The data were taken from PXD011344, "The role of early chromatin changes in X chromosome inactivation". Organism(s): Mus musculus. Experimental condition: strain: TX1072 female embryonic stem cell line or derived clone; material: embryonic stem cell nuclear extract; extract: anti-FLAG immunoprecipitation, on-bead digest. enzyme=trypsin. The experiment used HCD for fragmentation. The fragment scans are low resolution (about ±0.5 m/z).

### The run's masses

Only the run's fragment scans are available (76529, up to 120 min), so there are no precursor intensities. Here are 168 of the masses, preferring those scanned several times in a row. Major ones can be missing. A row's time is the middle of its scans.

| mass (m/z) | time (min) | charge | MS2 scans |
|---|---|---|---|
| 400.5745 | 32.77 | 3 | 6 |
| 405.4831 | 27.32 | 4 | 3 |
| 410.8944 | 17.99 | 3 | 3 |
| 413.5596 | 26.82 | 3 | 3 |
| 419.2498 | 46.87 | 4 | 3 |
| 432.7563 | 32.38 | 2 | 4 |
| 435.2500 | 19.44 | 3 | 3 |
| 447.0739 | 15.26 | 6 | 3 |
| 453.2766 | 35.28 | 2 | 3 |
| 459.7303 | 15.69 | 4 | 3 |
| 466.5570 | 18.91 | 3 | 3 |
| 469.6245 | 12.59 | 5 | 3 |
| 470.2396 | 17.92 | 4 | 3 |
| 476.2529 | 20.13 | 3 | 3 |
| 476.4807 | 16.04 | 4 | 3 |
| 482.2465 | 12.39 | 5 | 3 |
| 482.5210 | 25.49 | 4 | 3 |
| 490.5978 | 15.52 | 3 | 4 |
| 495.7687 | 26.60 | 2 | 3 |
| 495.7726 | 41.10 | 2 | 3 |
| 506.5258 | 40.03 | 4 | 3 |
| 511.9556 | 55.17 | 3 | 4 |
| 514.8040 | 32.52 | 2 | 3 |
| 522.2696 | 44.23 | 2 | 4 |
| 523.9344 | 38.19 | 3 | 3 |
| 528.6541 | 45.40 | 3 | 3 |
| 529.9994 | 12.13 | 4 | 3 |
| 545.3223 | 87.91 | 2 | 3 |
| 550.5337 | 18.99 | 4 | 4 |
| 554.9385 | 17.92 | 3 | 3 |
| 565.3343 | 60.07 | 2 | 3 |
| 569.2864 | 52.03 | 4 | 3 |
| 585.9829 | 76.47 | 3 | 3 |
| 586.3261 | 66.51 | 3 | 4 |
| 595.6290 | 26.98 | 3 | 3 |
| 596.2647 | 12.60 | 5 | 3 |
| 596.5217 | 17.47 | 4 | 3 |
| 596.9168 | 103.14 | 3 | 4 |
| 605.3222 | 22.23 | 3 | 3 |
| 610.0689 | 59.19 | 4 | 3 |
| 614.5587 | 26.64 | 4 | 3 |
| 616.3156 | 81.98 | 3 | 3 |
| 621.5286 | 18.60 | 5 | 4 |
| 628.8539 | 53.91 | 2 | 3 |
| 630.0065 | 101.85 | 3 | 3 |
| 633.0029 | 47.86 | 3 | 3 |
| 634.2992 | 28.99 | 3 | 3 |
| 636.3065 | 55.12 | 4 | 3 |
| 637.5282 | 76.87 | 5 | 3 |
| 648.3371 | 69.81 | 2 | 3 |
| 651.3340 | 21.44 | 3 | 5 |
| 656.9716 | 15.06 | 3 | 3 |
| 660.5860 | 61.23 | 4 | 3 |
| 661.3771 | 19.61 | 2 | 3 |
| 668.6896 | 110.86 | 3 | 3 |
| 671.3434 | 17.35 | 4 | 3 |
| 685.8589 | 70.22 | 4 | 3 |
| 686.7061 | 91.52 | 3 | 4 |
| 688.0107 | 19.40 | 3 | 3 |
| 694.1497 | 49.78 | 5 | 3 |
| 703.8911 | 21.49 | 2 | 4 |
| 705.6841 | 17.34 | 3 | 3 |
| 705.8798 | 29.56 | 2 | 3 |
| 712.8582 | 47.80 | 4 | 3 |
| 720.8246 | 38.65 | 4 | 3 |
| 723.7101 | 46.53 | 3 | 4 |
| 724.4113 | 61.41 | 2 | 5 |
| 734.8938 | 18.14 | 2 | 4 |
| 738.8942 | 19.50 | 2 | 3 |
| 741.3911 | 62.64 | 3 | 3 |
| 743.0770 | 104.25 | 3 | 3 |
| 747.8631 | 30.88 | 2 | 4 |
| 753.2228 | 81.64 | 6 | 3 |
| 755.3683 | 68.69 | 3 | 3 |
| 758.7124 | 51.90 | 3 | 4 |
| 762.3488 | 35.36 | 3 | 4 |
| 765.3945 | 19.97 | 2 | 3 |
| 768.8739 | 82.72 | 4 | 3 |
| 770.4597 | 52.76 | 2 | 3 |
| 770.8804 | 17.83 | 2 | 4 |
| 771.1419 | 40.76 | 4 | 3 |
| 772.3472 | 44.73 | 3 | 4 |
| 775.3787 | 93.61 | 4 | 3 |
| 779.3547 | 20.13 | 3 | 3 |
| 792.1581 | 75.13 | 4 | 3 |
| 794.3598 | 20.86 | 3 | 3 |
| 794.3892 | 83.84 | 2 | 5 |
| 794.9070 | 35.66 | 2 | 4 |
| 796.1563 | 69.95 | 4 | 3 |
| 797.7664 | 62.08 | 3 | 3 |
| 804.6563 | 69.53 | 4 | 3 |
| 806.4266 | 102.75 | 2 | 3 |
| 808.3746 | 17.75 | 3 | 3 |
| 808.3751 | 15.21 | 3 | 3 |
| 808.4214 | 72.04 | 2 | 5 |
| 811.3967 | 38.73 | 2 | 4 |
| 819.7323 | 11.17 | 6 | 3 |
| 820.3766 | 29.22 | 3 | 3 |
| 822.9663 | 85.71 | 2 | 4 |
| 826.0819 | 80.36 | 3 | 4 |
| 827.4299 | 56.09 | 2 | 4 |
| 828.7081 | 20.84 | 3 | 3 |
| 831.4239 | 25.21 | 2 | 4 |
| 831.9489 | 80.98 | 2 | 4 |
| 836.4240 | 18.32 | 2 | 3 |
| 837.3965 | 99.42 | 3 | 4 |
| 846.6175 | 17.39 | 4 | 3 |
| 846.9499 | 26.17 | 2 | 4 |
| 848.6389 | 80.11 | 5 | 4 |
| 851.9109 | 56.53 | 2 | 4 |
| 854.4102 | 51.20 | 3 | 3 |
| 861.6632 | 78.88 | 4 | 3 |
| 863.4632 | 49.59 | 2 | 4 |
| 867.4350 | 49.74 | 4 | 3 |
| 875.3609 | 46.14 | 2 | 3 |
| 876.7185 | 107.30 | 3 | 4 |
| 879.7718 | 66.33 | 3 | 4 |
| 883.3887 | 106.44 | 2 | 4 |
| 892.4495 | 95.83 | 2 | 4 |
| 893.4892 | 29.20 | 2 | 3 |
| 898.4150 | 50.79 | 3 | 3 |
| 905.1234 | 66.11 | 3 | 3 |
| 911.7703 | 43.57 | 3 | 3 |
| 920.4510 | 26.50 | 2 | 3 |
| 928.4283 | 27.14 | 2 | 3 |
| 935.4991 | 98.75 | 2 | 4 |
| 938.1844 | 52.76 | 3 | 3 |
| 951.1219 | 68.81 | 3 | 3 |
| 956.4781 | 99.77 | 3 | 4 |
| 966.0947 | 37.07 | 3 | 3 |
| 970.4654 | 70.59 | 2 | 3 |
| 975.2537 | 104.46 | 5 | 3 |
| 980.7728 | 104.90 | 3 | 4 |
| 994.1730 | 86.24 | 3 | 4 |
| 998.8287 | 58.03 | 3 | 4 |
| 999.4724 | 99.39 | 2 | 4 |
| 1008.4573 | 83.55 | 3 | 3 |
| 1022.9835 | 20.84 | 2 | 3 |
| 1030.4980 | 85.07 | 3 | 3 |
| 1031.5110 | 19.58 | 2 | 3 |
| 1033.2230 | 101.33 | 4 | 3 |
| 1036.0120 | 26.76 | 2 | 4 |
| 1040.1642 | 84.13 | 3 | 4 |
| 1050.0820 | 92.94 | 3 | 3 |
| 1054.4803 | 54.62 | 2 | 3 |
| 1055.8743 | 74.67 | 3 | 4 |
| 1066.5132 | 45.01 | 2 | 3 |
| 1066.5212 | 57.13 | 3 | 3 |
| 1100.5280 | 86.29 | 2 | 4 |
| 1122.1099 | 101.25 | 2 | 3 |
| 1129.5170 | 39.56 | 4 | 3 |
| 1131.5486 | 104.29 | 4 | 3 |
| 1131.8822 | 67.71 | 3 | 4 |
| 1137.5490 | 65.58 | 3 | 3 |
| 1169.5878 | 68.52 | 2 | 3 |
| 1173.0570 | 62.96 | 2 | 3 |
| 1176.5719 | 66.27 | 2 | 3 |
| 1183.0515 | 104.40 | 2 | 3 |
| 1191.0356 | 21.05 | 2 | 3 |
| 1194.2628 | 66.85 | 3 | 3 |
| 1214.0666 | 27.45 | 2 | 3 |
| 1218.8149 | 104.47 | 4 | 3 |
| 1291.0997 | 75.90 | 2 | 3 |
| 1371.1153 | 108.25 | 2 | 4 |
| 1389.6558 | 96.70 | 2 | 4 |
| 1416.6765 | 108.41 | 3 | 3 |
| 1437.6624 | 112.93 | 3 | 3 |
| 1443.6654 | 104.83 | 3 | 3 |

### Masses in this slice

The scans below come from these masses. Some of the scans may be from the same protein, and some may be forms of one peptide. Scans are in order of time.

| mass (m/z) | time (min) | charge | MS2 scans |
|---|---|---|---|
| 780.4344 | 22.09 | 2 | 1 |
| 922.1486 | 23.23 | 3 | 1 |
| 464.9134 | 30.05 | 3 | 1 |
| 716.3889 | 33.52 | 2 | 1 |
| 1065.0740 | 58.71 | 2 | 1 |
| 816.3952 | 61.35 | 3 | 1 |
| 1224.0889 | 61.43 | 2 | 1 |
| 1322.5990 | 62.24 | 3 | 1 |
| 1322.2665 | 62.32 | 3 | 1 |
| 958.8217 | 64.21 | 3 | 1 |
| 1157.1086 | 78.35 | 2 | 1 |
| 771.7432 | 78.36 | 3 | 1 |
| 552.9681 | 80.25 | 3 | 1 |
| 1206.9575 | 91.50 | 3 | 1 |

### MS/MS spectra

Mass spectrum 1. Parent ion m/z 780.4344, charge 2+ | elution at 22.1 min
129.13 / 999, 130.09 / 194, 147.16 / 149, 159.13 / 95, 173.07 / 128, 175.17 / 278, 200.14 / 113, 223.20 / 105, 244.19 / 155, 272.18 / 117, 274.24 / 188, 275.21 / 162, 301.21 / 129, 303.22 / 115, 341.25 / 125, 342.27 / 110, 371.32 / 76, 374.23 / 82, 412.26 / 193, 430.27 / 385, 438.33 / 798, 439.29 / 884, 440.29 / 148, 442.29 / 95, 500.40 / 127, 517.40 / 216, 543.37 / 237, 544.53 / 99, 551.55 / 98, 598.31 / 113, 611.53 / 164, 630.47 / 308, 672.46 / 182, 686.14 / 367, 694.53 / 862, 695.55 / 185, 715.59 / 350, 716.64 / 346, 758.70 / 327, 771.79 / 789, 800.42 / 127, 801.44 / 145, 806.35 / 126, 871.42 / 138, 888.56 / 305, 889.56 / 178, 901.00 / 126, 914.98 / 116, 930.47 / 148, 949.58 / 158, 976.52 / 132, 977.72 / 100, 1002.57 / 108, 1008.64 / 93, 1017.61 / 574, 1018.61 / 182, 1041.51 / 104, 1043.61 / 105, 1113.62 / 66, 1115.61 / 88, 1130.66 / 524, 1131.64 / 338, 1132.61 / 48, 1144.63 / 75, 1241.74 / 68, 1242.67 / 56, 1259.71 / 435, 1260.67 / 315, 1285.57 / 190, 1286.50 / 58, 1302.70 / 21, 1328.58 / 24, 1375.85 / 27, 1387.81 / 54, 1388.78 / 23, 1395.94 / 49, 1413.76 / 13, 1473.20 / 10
Marked peaks: 147.16 is y1 +K, 303.22 is y2 +R, 517.40 is y4 +TL, 630.47 is y5 +I, 888.56 is y7 +EE, 1017.61 is y8 +E, 1130.66 is y9 +L, 1259.71 is y10 +E, 1387.81 is y11 +K, 694.53 is y11²⁺, 173.07 is b2 +TA, 301.21 is b3 +K, 430.27 is b4 +E, 543.37 is b5 +L, 672.46 is b6 +E, 801.44 is b7 +E, 930.47 is b8 +E, 1043.61 is b9 +I, 1144.63 is b10 +T, 1413.76 is b12 +LR, 129.13 is y1-H2O, 371.32 is y6-H2O²⁺, 1113.62 is y9-NH3, 1241.74 is y10-H2O, 412.26 is b4-H2O, 1395.94 is b12-H2O, 500.40 is y4-NH3 or y8-H2O²⁺, 771.79 is p-H2O²⁺, 544.53 is b5 iso1, 889.56 is y7 iso1, 1018.61 is y8 iso1, 1131.64 is y9 iso1, 1260.67 is y10 iso1, 1388.78 is y11 iso1
Candidates, best first:
- TAKELEEEITLRK	99%

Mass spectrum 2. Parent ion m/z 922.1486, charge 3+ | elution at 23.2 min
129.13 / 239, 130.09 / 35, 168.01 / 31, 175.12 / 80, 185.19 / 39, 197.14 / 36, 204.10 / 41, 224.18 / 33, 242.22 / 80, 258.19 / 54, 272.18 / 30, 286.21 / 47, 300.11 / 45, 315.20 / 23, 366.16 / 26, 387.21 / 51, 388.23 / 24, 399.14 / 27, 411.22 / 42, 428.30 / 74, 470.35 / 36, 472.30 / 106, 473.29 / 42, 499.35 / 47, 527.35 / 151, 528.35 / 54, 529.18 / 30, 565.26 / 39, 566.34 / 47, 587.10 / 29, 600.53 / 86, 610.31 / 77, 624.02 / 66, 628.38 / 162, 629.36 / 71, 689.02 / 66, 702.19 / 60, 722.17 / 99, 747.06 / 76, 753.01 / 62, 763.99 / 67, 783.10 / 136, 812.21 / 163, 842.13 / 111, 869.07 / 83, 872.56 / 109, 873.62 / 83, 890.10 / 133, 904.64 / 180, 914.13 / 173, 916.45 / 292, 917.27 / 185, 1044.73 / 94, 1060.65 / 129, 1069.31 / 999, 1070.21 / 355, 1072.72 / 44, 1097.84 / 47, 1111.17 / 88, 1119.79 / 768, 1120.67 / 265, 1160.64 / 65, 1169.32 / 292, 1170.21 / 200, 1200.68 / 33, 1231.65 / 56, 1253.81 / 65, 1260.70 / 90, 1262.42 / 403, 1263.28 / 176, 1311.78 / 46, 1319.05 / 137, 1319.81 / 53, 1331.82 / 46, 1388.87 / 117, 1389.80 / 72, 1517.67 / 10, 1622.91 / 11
Marked peaks: 175.12 is y1 +R, 472.30 is y4 +PSL, 600.53 is y5 +K, 872.56 is y8 +SQG, 1072.72 is y10 +TV, 1260.70 is y12 +TS, 1331.82 is y13 +A, 1388.87 is y14 +G, 1622.91 is y16 +PH, 812.21 is y16²⁺, 869.07 is y17²⁺ +N, 1069.31 is y21²⁺, 1119.79 is y22²⁺ +T, 1169.32 is y23²⁺ +V, 1262.42 is y24²⁺ +W, 842.13 is y24³⁺, 1319.05 is y25²⁺ +L, 242.22 is b2 +KL, 428.30 is b3 +W, 527.35 is b4 +V, 628.38 is b5 +T, 689.02 is b12²⁺, 753.01 is b14²⁺ +GA, 224.18 is b2-H2O, 411.22 is b3-NH3, 610.31 is b5-H2O, 499.35 is a4, 916.45 is p-H2O³⁺, 473.29 is y4 iso1, 528.35 is b4 iso1, 629.36 is b5 iso1, 1389.80 is y14 iso1
Candidates, best first:
- KLWVTPSSENPHGATSTVSQGKPSLR	99%

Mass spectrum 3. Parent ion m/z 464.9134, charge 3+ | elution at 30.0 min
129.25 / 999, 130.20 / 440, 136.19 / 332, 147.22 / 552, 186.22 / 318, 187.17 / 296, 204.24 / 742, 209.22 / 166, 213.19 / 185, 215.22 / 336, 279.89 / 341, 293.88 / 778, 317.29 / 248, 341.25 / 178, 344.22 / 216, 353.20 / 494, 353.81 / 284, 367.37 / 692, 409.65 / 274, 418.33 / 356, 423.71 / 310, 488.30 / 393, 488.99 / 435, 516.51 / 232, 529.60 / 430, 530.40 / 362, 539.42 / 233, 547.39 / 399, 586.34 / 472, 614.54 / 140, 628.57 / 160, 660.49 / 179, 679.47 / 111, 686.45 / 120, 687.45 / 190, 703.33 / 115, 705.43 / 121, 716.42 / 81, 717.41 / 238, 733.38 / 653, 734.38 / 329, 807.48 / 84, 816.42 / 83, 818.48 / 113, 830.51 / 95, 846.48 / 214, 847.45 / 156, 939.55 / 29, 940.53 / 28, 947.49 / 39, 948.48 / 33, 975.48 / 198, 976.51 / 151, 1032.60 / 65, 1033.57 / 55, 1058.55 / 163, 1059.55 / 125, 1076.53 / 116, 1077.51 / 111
Marked peaks: 147.22 is y1 +K, 204.24 is y2 +G, 317.29 is y3 +L, 418.33 is y4 +T, 547.39 is y5 +E, 660.49 is y6 +L, 807.48 is y7 +F, 628.57 is y10²⁺ +RYE, 586.34 is b4, 293.88 is b4²⁺, 733.38 is b5 +F, 367.37 is b5²⁺, 846.48 is b6 +L, 423.71 is b6²⁺, 975.48 is b7 +E, 488.30 is b7²⁺, 1076.53 is b8 +T, 129.25 is y1-H2O, 186.22 is y2-H2O, 716.42 is b5-NH3, 1058.55 is b8-H2O, 947.49 is a7, 136.19 is imm Y, 734.38 is b5 iso1, 976.51 is b7 iso1, 1059.55 is b8-H2O iso1
Candidates, best first:
- HRYEFLETLGK	99%

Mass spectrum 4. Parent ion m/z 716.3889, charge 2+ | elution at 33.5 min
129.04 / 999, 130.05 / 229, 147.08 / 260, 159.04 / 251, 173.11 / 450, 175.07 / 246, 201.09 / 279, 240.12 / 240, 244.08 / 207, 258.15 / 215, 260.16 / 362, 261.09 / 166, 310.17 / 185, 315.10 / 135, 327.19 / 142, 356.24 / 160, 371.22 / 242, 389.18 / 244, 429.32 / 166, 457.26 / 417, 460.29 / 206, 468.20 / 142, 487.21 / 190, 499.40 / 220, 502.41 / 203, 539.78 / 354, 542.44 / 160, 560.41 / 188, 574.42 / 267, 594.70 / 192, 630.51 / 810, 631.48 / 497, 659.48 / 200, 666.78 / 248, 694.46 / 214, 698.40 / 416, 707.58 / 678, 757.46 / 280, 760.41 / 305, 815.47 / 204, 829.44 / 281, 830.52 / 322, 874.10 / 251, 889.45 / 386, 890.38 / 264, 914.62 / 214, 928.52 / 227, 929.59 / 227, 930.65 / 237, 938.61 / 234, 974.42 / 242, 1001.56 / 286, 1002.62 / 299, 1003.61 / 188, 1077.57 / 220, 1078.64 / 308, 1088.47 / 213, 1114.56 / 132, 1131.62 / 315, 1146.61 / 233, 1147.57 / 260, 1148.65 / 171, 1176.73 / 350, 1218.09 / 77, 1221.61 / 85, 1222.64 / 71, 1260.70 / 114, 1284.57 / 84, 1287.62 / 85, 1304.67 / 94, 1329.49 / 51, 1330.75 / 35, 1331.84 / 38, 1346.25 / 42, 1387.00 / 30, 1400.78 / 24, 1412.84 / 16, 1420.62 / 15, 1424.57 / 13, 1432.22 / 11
Relative to scan 1, the neutral mass is about 128.09 Da lighter. Recurring here: scan 1's b2. Shifted by that mass: that scan's y2 to 175.07 (y1 here), y4 to 389.18 (y3 here), y5 to 502.41 (y4 here), y7 to 760.41 (y6 here), y8 to 889.45 (y7 here).
Marked peaks: 175.07 is y1 +R, 389.18 is y3 +TL, 502.41 is y4 +I, 760.41 is y6 +EE, 889.45 is y7 +E, 1002.62 is y8 +L, 1131.62 is y9 +E, 630.51 is y10²⁺ +K, 1330.75 is y11 +A, 173.11 is b2 +TA, 371.22 is y3-H2O, 1114.56 is y9-NH3, 707.58 is p-H2O²⁺, 890.38 is y7 iso1, 1003.61 is y8 iso1
Candidates, best first:
- TAKELEEEITLR	99%

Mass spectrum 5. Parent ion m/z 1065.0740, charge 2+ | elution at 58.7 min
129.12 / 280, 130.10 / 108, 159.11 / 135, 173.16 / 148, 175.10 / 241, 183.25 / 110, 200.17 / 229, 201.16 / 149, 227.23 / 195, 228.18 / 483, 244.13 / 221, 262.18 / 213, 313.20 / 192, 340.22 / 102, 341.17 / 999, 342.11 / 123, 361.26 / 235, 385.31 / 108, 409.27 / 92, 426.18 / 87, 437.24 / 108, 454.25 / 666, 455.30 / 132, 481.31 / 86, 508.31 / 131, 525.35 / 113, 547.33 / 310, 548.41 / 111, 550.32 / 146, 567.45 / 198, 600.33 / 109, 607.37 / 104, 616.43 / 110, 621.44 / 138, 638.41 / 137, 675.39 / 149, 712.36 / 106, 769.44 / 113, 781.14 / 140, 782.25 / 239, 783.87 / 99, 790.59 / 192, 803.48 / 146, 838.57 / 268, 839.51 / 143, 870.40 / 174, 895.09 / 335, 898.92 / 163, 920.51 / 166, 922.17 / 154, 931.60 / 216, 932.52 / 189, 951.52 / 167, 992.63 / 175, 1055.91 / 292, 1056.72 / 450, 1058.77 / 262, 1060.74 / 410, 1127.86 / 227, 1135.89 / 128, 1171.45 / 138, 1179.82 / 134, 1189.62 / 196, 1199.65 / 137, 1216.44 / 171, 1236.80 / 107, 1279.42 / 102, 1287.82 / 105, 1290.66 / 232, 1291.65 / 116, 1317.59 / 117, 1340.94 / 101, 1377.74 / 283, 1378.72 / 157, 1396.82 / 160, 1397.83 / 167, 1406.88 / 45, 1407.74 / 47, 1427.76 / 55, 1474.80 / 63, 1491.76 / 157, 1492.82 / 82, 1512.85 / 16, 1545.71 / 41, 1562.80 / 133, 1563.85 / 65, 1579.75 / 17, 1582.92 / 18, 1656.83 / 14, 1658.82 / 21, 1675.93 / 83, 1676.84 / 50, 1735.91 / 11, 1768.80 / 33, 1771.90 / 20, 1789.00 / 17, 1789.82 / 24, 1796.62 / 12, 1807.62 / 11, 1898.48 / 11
Marked peaks: 175.10 is y1 +R, 262.18 is y2 +S, 361.26 is y3 +V, 547.33 is y4 +W, 675.39 is y5 +K, 803.48 is y6 +Q, 931.60 is y7 +Q, 1060.74 is y8 +E, 1189.62 is y9 +E, 1290.66 is y10 +T, 1377.74 is y11 +S, 1491.76 is y12 +N, 1562.80 is y13 +A, 1675.93 is y14 +L, 838.57 is y14²⁺, 1789.00 is y15 +L, 895.09 is y15²⁺, 951.52 is y16²⁺ +L, 228.18 is b2 +NL, 341.17 is b3 +L, 454.25 is b4 +L, 567.45 is b5 +L, 638.41 is b6 +A, 839.51 is b8 +NS, 1582.92 is b14, 1768.80 is b15 +W, 244.13 is y2-H2O, 1474.80 is y12-NH3, 1545.71 is y13-NH3, 1658.82 is y14-NH3, 1771.90 is y15-NH3, 437.24 is b4-NH3, 550.32 is b5-NH3, 621.44 is b6-NH3, 200.17 is a2, 313.20 is a3, 159.11 is imm W, 455.30 is b4 iso1, 548.41 is y4 iso1, 1291.65 is y10 iso1, 1378.72 is y11 iso1, 1492.82 is y12 iso1, 1563.85 is y13 iso1, 1676.84 is y14 iso1
Candidates, best first:
- NLLLLANSTEEQQKWVSR	99%

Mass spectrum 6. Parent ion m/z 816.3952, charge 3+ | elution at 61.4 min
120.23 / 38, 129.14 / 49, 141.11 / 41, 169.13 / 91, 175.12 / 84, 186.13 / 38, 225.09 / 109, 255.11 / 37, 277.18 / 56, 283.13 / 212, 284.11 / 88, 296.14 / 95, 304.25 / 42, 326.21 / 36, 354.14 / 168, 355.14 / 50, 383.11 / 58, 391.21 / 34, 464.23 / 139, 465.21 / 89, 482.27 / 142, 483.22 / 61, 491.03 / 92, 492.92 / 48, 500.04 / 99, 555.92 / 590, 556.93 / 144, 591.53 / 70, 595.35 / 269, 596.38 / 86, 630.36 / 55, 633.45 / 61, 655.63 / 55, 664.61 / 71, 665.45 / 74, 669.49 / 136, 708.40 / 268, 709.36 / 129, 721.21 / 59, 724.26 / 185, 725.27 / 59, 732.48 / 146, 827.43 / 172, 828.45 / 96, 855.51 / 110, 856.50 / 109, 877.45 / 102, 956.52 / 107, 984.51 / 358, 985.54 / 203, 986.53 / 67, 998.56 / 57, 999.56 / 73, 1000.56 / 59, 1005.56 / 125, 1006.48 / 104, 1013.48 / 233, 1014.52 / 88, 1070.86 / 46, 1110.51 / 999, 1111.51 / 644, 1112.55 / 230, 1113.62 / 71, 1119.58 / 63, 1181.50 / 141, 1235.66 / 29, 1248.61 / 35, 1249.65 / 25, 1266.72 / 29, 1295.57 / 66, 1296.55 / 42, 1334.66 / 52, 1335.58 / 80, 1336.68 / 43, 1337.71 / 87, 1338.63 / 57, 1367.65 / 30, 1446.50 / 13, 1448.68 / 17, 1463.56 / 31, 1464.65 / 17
Marked peaks: 175.12 is y1 +R, 304.25 is y2 +E, 724.26 is y6, 827.43 is y7 +C, 1013.48 is y9 +GE, 1110.51 is y10 +P, 555.92 is y10²⁺, 1181.50 is y11 +A, 591.53 is y11²⁺, 1295.57 is y12 +N, 1463.56 is y14 +PA, 732.48 is y14²⁺, 225.09 is b2 +SH, 296.14 is b3 +A, 383.11 is b4 +S, 482.27 is b5 +V, 595.35 is b6 +I, 708.40 is b7 +I, 855.51 is b8 +F, 984.51 is b9 +E, 492.92 is b9²⁺, 1266.72 is b12 +PAN, 1337.71 is b13 +A, 669.49 is b13²⁺, 464.23 is b5-H2O, 1248.61 is b12-H2O, 956.52 is y8 or a9, 120.23 is imm F, 483.22 is b5 iso1, 596.38 is b6 iso1, 709.36 is b7 iso1, 725.27 is y6 iso1, 828.45 is y7 iso1, 985.54 is b9 iso1, 1014.52 is y9 iso1, 1111.51 is y10 iso1, 1296.55 is y12 iso1, 1338.63 is b13 iso1, 1464.65 is y14 iso1
Candidates, best first:
- SHASVIIFEPANAPGECSGYIER	99%

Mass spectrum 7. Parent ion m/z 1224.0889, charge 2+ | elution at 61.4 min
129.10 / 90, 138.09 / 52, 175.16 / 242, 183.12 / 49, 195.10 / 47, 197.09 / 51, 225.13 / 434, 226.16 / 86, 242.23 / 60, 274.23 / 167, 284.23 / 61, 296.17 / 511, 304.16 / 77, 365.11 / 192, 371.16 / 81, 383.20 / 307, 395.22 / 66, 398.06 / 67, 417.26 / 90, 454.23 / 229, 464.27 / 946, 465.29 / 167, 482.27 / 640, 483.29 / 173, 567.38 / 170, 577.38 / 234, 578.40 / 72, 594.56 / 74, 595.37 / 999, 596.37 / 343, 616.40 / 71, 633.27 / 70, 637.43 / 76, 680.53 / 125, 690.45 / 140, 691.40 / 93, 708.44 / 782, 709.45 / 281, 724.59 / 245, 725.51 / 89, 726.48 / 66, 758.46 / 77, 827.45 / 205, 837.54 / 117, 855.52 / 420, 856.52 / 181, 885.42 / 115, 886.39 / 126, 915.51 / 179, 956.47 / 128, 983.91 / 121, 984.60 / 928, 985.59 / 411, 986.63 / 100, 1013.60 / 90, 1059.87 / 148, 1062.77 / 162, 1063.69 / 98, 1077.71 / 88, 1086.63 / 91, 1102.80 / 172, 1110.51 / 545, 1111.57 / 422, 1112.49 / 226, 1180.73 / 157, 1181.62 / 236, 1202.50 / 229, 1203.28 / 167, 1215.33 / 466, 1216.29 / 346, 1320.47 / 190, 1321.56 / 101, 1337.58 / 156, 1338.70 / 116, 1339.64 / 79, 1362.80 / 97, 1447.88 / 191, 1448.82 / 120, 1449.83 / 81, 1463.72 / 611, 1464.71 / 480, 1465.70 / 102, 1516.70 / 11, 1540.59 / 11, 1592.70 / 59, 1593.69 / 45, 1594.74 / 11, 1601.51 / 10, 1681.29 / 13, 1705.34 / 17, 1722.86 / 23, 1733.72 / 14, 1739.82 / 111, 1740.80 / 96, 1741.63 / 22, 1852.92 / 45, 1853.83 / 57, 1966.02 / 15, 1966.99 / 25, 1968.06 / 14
The same neutral mass as scan 6, in a different charge state and at about the same time. The peaks in common include that scan's y1, y2, y6, y7, y9, y10, y11 and y14.
Marked peaks: 175.16 is y1 +R, 304.16 is y2 +E, 417.26 is y3 +I, 637.43 is y5 +GY, 724.59 is y6 +S, 827.45 is y7 +C, 956.47 is y8 +E, 1013.60 is y9 +G, 1110.51 is y10 +P, 1181.62 is y11 +A, 1463.72 is y14 +PAN, 1592.70 is y15 +E, 1739.82 is y16 +F, 1852.92 is y17 +I, 1966.02 is y18 +I, 1180.73 is y22²⁺, 225.13 is b2 +SH, 296.17 is b3 +A, 383.20 is b4 +S, 482.27 is b5 +V, 595.37 is b6 +I, 708.44 is b7 +I, 855.52 is b8 +F, 984.60 is b9 +E, 1337.58 is b13, 1722.86 is y16-NH3, 365.11 is b4-H2O, 464.27 is b5-H2O, 577.38 is b6-H2O, 690.45 is b7-H2O, 837.54 is b8-H2O, 197.09 is a2, 454.23 is a5, 567.38 is a6, 680.53 is a7, 1215.33 is p-H2O²⁺, 465.29 is b5-H2O iso1, 483.29 is b5 iso1, 578.40 is b6-H2O iso1, 596.37 is b6 iso1, 709.45 is b7 iso1, 725.51 is y6 iso1, 856.52 is b8 iso1, 985.59 is b9 iso1, 1111.57 is y10 iso1, 1338.70 is b13 iso1, 1464.71 is y14 iso1, 1593.69 is y15 iso1, 1740.80 is y16 iso1, 1853.83 is y17 iso1
Candidates, best first:
- SHASVIIFEPANAPGECSGYIER	99%

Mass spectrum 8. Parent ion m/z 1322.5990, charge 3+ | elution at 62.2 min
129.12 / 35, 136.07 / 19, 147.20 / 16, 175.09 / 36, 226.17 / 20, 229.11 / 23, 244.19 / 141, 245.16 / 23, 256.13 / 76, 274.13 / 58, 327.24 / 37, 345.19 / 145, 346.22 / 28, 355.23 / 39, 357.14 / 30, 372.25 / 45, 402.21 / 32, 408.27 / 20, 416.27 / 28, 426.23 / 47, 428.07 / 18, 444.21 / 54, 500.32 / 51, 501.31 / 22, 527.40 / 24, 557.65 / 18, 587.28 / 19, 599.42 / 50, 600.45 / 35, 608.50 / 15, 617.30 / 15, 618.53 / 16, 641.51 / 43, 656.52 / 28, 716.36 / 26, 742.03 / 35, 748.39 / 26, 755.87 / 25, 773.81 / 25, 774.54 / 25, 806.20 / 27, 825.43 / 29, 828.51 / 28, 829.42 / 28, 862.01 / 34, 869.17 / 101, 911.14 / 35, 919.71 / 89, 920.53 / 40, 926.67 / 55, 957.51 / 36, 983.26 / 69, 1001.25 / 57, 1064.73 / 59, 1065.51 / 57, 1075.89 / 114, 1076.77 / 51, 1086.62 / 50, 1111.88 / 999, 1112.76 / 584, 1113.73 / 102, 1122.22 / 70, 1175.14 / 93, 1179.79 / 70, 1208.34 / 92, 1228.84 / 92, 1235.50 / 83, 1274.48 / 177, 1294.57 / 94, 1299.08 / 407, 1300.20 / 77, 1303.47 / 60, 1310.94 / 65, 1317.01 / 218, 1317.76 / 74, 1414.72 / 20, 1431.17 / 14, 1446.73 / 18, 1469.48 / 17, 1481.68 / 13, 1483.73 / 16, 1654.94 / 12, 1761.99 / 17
Marked peaks: 244.19 is y2 +PK, 372.25 is y3 +Q, 500.32 is y4 +K, 599.42 is y5 +V, 828.51 is y7 +ND, 957.51 is y8 +E, 1086.62 is y9 +E, 825.43 is y14²⁺, 869.17 is y15²⁺ +S, 1122.22 is y19²⁺, 175.09 is b2 +SS, 274.13 is b3 +V, 345.19 is b4 +A, 444.21 is b5 +V, 716.36 is b8 +TNG, 1481.68 is b15, 862.01 is b17²⁺ +QI, 919.71 is b18²⁺ +D, 129.12 is y1-H2O, 355.23 is y3-NH3, 256.13 is b3-H2O, 327.24 is b4-H2O, 426.23 is b5-H2O, 527.40 is b6-H2O, 416.27 is a5, 1235.50 is b13-H2O or b34-H2O³⁺, 136.07 is imm Y, 501.31 is y4 iso1
Candidates, best first:
- SSVAVTNGGVEHDLDQIDYIDSCTTEEEENDVKQPK via the M+1 peak	55%
- SSVAVTNGGVEHDLDQ(+0.98)IDYIDSCTTEEEENDVKQPK	15%
- something unlisted	30%
A deamidated peptide is hard to tell from a heavier isotope of the unmodified one.

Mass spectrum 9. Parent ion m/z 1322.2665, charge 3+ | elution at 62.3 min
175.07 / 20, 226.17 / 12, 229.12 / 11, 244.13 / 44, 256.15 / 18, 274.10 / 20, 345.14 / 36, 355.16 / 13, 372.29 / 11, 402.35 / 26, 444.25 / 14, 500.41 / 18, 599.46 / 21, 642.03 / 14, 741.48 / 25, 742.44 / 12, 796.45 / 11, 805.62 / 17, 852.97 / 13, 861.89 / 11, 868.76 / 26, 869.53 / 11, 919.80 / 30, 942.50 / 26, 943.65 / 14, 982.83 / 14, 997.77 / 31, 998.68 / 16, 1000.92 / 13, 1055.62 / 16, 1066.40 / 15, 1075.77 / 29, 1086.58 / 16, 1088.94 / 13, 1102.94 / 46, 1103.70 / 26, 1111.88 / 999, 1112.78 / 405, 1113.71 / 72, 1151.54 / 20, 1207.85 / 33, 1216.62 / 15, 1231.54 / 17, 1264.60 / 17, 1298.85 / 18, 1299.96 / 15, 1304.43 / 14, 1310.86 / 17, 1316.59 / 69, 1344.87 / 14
Marked peaks: 244.13 is y2 +PK, 599.46 is y5 +VKQ, 868.76 is y15²⁺, 1102.94 is y29³⁺, 1207.85 is y32³⁺ +VTN, 274.10 is b3 +SSV, 345.14 is b4 +A, 741.48 is b15²⁺, 1316.59 is p-H2O³⁺
Candidates, best first:
- SSVAVTNGGVEHDLDQIDYIDSCTTEEEENDVKQPK	90%

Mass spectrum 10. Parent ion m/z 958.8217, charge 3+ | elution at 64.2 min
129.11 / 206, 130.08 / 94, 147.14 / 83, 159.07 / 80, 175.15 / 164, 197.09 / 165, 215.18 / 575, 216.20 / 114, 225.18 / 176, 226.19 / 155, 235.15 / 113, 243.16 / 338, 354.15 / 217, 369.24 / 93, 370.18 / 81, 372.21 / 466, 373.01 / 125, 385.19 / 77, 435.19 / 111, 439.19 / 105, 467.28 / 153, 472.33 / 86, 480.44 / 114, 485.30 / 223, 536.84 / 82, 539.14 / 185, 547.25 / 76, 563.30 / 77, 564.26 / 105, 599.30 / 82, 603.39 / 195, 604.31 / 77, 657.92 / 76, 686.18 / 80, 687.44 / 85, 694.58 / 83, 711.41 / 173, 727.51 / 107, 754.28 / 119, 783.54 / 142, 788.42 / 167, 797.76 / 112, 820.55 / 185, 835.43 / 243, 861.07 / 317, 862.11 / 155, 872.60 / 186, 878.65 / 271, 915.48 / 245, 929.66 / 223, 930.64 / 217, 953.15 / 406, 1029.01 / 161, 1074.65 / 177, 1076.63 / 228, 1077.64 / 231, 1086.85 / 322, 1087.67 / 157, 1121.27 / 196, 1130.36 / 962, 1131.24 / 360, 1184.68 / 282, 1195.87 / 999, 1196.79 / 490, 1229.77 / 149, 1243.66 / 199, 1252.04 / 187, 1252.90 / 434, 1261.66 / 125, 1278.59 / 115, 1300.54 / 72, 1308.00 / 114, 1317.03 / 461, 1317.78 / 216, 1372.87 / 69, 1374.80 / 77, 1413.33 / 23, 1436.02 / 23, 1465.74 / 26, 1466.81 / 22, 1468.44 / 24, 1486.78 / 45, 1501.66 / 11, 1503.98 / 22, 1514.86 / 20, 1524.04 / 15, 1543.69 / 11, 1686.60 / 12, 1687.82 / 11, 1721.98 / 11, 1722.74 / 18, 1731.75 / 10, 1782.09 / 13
Marked peaks: 147.14 is y1 +K, 435.19 is y4 +NSS, 564.26 is y5 +E, 711.41 is y6 +F, 1076.63 is y9 +HEV, 687.44 is y12²⁺ +IAI, 1486.78 is y13 +I, 861.07 is y15²⁺ +PH, 929.66 is y16²⁺ +H, 1086.85 is y19²⁺ +SLN, 1130.36 is y20²⁺ +S, 1195.87 is y21²⁺ +M, 797.76 is y21³⁺, 1252.04 is y22²⁺ +I, 1317.03 is y23²⁺ +E, 243.16 is b2 +EI, 372.21 is b3 +E, 485.30 is b4 +I, 1501.66 is b13, 129.11 is y1-H2O, 547.25 is y5-NH3, 1077.64 is y19-H2O²⁺, 1121.27 is y20-H2O²⁺, 225.18 is b2-H2O, 354.15 is b3-H2O, 467.28 is b4-H2O, 215.18 is a2, 539.14 is b14³⁺ or y9²⁺, 953.15 is p-H2O³⁺, 373.01 is b3 iso1
Candidates, best first:
- EIEIMSSLNHPHIIAIHEVFENSSK	99%

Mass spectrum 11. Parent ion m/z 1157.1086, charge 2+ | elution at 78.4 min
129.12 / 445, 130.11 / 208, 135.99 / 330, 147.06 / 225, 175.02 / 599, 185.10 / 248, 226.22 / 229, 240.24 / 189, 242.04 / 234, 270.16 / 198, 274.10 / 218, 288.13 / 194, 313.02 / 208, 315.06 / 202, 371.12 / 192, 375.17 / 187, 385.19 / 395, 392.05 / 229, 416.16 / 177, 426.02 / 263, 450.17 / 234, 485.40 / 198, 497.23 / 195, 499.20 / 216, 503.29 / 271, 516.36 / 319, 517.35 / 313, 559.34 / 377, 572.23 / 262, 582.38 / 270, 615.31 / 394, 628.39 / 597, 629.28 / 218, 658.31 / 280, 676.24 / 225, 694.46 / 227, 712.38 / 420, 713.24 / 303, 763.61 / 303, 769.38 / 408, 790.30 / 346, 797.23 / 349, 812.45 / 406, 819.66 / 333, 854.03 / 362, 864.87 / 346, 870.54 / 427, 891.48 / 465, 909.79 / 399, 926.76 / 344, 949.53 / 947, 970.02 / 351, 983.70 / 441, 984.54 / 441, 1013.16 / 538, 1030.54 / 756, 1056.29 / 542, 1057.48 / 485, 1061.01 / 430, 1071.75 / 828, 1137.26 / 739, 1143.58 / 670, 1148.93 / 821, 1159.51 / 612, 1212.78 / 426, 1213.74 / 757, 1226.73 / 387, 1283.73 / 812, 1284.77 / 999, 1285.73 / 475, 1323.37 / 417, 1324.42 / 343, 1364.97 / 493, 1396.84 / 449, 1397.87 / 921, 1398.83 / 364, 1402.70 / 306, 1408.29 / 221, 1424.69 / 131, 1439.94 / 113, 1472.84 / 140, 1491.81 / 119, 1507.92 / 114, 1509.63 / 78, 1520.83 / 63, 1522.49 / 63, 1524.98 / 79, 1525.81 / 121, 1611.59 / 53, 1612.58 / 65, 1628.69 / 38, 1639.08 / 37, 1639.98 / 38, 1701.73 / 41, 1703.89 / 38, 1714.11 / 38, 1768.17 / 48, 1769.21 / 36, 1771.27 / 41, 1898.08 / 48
Marked peaks: 175.02 is y1 +R, 288.13 is y2 +I, 385.19 is y3 +P, 516.36 is y4 +M, 615.31 is y5 +V, 712.38 is y6 +P, 769.38 is y7 +G, 870.54 is y8 +T, 983.70 is y9 +L, 1212.78 is y11 +TQ, 1283.73 is y12 +A, 1396.84 is y13 +L, 1524.98 is y14 +K, 819.66 is y15²⁺ +L, 676.24 is b7, 1030.54 is b10 +LKL, 270.16 is y2-H2O, 694.46 is y6-H2O, 1507.92 is y14-NH3, 242.04 is b3-H2O, 658.31 is b7-H2O
Candidates, best first:
- GDSSAEELKLATQLTGPVMPIR	99%

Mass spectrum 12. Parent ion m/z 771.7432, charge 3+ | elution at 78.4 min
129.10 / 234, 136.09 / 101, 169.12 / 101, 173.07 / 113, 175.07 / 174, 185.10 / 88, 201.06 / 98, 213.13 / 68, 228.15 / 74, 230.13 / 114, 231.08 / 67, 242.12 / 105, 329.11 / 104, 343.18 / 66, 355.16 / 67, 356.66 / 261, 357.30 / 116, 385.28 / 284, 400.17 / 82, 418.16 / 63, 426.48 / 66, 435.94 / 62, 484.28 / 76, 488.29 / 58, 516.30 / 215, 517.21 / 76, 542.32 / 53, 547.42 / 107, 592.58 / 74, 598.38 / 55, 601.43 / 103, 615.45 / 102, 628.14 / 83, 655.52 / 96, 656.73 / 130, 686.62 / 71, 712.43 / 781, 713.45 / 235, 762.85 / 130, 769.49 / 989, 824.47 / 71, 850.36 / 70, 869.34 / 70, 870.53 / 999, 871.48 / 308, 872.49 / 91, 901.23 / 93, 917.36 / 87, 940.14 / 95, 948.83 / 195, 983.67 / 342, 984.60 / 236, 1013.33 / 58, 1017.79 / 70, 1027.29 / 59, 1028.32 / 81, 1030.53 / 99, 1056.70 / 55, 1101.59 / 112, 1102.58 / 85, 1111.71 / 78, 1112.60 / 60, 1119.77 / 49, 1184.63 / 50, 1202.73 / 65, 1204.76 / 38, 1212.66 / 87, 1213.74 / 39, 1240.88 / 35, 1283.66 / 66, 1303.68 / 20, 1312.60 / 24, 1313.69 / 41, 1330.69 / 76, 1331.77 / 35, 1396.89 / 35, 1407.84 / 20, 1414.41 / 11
The same neutral mass as scan 11, at another charge and at about the same time. Shared peaks include that scan's y5, y6, y7, y8, y9, y11, y12 and y13.
Marked peaks: 175.07 is y1 +R, 385.28 is y3 +PI, 516.30 is y4 +M, 615.45 is y5 +V, 712.43 is y6 +P, 356.66 is y6²⁺, 769.49 is y7 +G, 870.53 is y8 +T, 435.94 is y8²⁺, 983.67 is y9 +L, 1111.71 is y10 +Q, 1212.66 is y11 +T, 1283.66 is y12 +A, 1396.89 is y13 +L, 762.85 is y14²⁺ +K, 948.83 is y17²⁺ +EEL, 173.07 is b2 +GD, 418.16 is b5 +SSA, 917.36 is b9, 1030.53 is b10 +L, 1101.59 is b11 +A, 1202.73 is b12 +T, 1330.69 is b13 +Q, 1119.77 is y21-H2O²⁺, 242.12 is b3-H2O, 329.11 is b4-H2O, 400.17 is b5-H2O, 542.32 is b11-H2O²⁺, 1184.63 is b12-H2O, 1312.60 is b13-H2O, 1313.69 is b13-NH3, 656.73 is y18³⁺ or b13-H2O²⁺, 517.21 is y4 iso1, 713.45 is y6 iso1, 871.48 is y8 iso1, 984.60 is y9 iso1, 1102.58 is b11 iso1, 1112.60 is y10 iso1, 1213.74 is y11 iso1, 1331.77 is b13 iso1
Candidates, best first:
- GDSSAEELKLATQLTGPVMPIR	99%

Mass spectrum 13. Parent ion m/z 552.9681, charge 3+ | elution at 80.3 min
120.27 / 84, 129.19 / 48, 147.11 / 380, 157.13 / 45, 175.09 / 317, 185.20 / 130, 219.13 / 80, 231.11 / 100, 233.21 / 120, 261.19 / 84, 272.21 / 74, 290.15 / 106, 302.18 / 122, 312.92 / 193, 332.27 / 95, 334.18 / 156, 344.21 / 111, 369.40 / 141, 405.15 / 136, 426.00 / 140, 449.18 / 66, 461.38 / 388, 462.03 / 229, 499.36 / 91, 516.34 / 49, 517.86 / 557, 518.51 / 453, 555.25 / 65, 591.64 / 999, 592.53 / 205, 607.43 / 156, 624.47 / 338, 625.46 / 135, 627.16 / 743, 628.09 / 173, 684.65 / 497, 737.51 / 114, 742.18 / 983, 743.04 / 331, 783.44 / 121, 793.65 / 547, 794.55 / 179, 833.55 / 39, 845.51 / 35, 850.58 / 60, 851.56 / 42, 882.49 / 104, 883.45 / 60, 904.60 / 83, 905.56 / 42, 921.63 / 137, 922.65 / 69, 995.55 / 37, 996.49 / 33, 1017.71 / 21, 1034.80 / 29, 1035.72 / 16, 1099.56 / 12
Marked peaks: 272.21 is y2 +PR, 624.47 is y5 +PVR, 312.92 is y5²⁺, 737.51 is y6 +L, 369.40 is y6²⁺, 850.58 is y7 +L, 426.00 is y7²⁺, 921.63 is y8 +A, 461.38 is y8²⁺, 1034.80 is y9 +I, 517.86 is y9²⁺, 591.64 is y10²⁺ +F, 627.16 is y11²⁺ +A, 684.65 is y12²⁺ +D, 793.65 is y14²⁺ +CD, 290.15 is b3 +ACD, 405.15 is b4 +D, 607.43 is y5-NH3, 833.55 is y7-NH3, 904.60 is y8-NH3, 1017.71 is y9-NH3, 147.11 is a2, 175.09 is b2 or y1, 742.18 is y13²⁺ or b14²⁺, 120.27 is imm F, 625.46 is y5 iso1, 851.56 is y7 iso1, 905.56 is y8-NH3 iso1, 922.65 is y8 iso1, 1035.72 is y9 iso1
Candidates, best first:
- ACDDAFIALLPVRPR	99%

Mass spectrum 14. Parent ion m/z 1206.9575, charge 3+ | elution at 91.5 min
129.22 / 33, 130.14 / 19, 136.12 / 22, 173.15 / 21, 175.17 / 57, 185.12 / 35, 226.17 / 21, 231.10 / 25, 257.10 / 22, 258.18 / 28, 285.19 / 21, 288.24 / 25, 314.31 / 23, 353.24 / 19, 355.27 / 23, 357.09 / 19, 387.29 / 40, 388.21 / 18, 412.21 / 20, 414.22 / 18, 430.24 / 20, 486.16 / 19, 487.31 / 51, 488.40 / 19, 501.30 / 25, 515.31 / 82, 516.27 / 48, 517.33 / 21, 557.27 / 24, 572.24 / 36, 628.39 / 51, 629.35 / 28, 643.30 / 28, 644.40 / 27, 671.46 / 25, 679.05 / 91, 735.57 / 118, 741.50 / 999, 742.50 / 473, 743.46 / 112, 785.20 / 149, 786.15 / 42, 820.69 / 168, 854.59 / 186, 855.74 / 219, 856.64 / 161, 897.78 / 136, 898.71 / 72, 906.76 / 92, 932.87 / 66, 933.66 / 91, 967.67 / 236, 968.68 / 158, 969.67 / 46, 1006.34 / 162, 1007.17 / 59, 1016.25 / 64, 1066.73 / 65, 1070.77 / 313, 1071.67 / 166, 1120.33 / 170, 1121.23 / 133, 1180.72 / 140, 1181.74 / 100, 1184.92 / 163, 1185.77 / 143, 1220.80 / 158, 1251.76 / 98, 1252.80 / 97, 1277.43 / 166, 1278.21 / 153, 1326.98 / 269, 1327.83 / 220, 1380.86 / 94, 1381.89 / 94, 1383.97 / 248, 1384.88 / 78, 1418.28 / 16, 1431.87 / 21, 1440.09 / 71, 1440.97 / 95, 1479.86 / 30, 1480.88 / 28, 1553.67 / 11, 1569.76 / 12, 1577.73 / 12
Marked peaks: 175.17 is y1 +R, 288.24 is y2 +L, 387.29 is y3 +V, 741.50 is y6 +PQE, 854.59 is y7 +I, 967.67 is y8 +L, 1066.73 is y9 +V, 1180.72 is y10 +N, 1251.76 is y11 +A, 1380.86 is y12 +E, 231.10 is b2 +MV, 515.31 is b4 +FH, 258.18 is b4²⁺, 679.05 is b12²⁺, 735.57 is b13²⁺ +I, 785.20 is b14²⁺ +V, 820.69 is b15²⁺ +A, 855.74 is b16²⁺ +A, 906.76 is b17²⁺ +T, 1006.34 is b19²⁺ +AQ, 1070.77 is b20²⁺ +E, 1120.33 is b21²⁺ +V, 1184.92 is b22²⁺ +E, 1277.43 is b24²⁺ +AN, 1326.98 is b25²⁺ +V, 897.78 is b17-H2O²⁺, 487.31 is a4, 742.50 is y6 iso1, 968.68 is y8 iso1, 1181.74 is y10 iso1, 1252.80 is y11 iso1, 1381.89 is y12 iso1
Candidates, best first:
- MVFHPEREGGSEIVAATAQEVEANVLIPQEVLR	99%

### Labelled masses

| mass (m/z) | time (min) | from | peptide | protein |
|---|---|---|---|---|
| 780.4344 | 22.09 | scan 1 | TAKELEEEITLRK | Rock2 |
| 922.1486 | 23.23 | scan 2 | KLWVTPSSENPHGATSTVSQGKPSLR | Tjp1 |
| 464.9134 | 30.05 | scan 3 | HRYEFLETLGK | Nuak2 |
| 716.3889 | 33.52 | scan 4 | TAKELEEEITLR | Rock2 |
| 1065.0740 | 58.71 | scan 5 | NLLLLANSTEEQQKWVSR | Rock2 |
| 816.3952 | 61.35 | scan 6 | SHASVIIFEPANAPGECSGYIER | Peg3 |
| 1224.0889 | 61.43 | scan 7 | SHASVIIFEPANAPGECSGYIER | Peg3 |
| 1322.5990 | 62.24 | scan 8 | SSVAVTNGGVEHDLDQIDYIDSCTTEEEENDVKQPK via the M+1 peak (uncertain) | Lrch3, if the peptide is right |
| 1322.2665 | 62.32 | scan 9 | SSVAVTNGGVEHDLDQIDYIDSCTTEEEENDVKQPK | Lrch3 |
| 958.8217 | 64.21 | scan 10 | EIEIMSSLNHPHIIAIHEVFENSSK | a variant or close relative of Nuak2 |
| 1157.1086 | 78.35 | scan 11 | GDSSAEELKLATQLTGPVMPIR | Rpl13 |
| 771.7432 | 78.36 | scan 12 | GDSSAEELKLATQLTGPVMPIR | Rpl13 |
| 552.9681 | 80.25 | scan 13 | ACDDAFIALLPVRPR | Peg3 |
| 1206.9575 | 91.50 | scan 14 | MVFHPEREGGSEIVAATAQEVEANVLIPQEVLR | Peg3 |

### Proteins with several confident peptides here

- Scans 1, 4 and 5: 3 peptides of Rho-associated protein kinase 2 (Rock2, P70336). These scans cover residues 480-492 and 1326-1343 of its 1388 residues.
- Scans 3 and 10: 2 peptides of NUAK family SNF1-like kinase 2 (Nuak2, Q8BZN4) or of its close relatives.
- Scans 6, 7, 13 and 14: 3 peptides of Paternally-expressed gene 3 protein (Peg3, Q3URU2). These scans cover residues 1179-1193, 1336-1368 and 1509-1531 of its 1571 residues.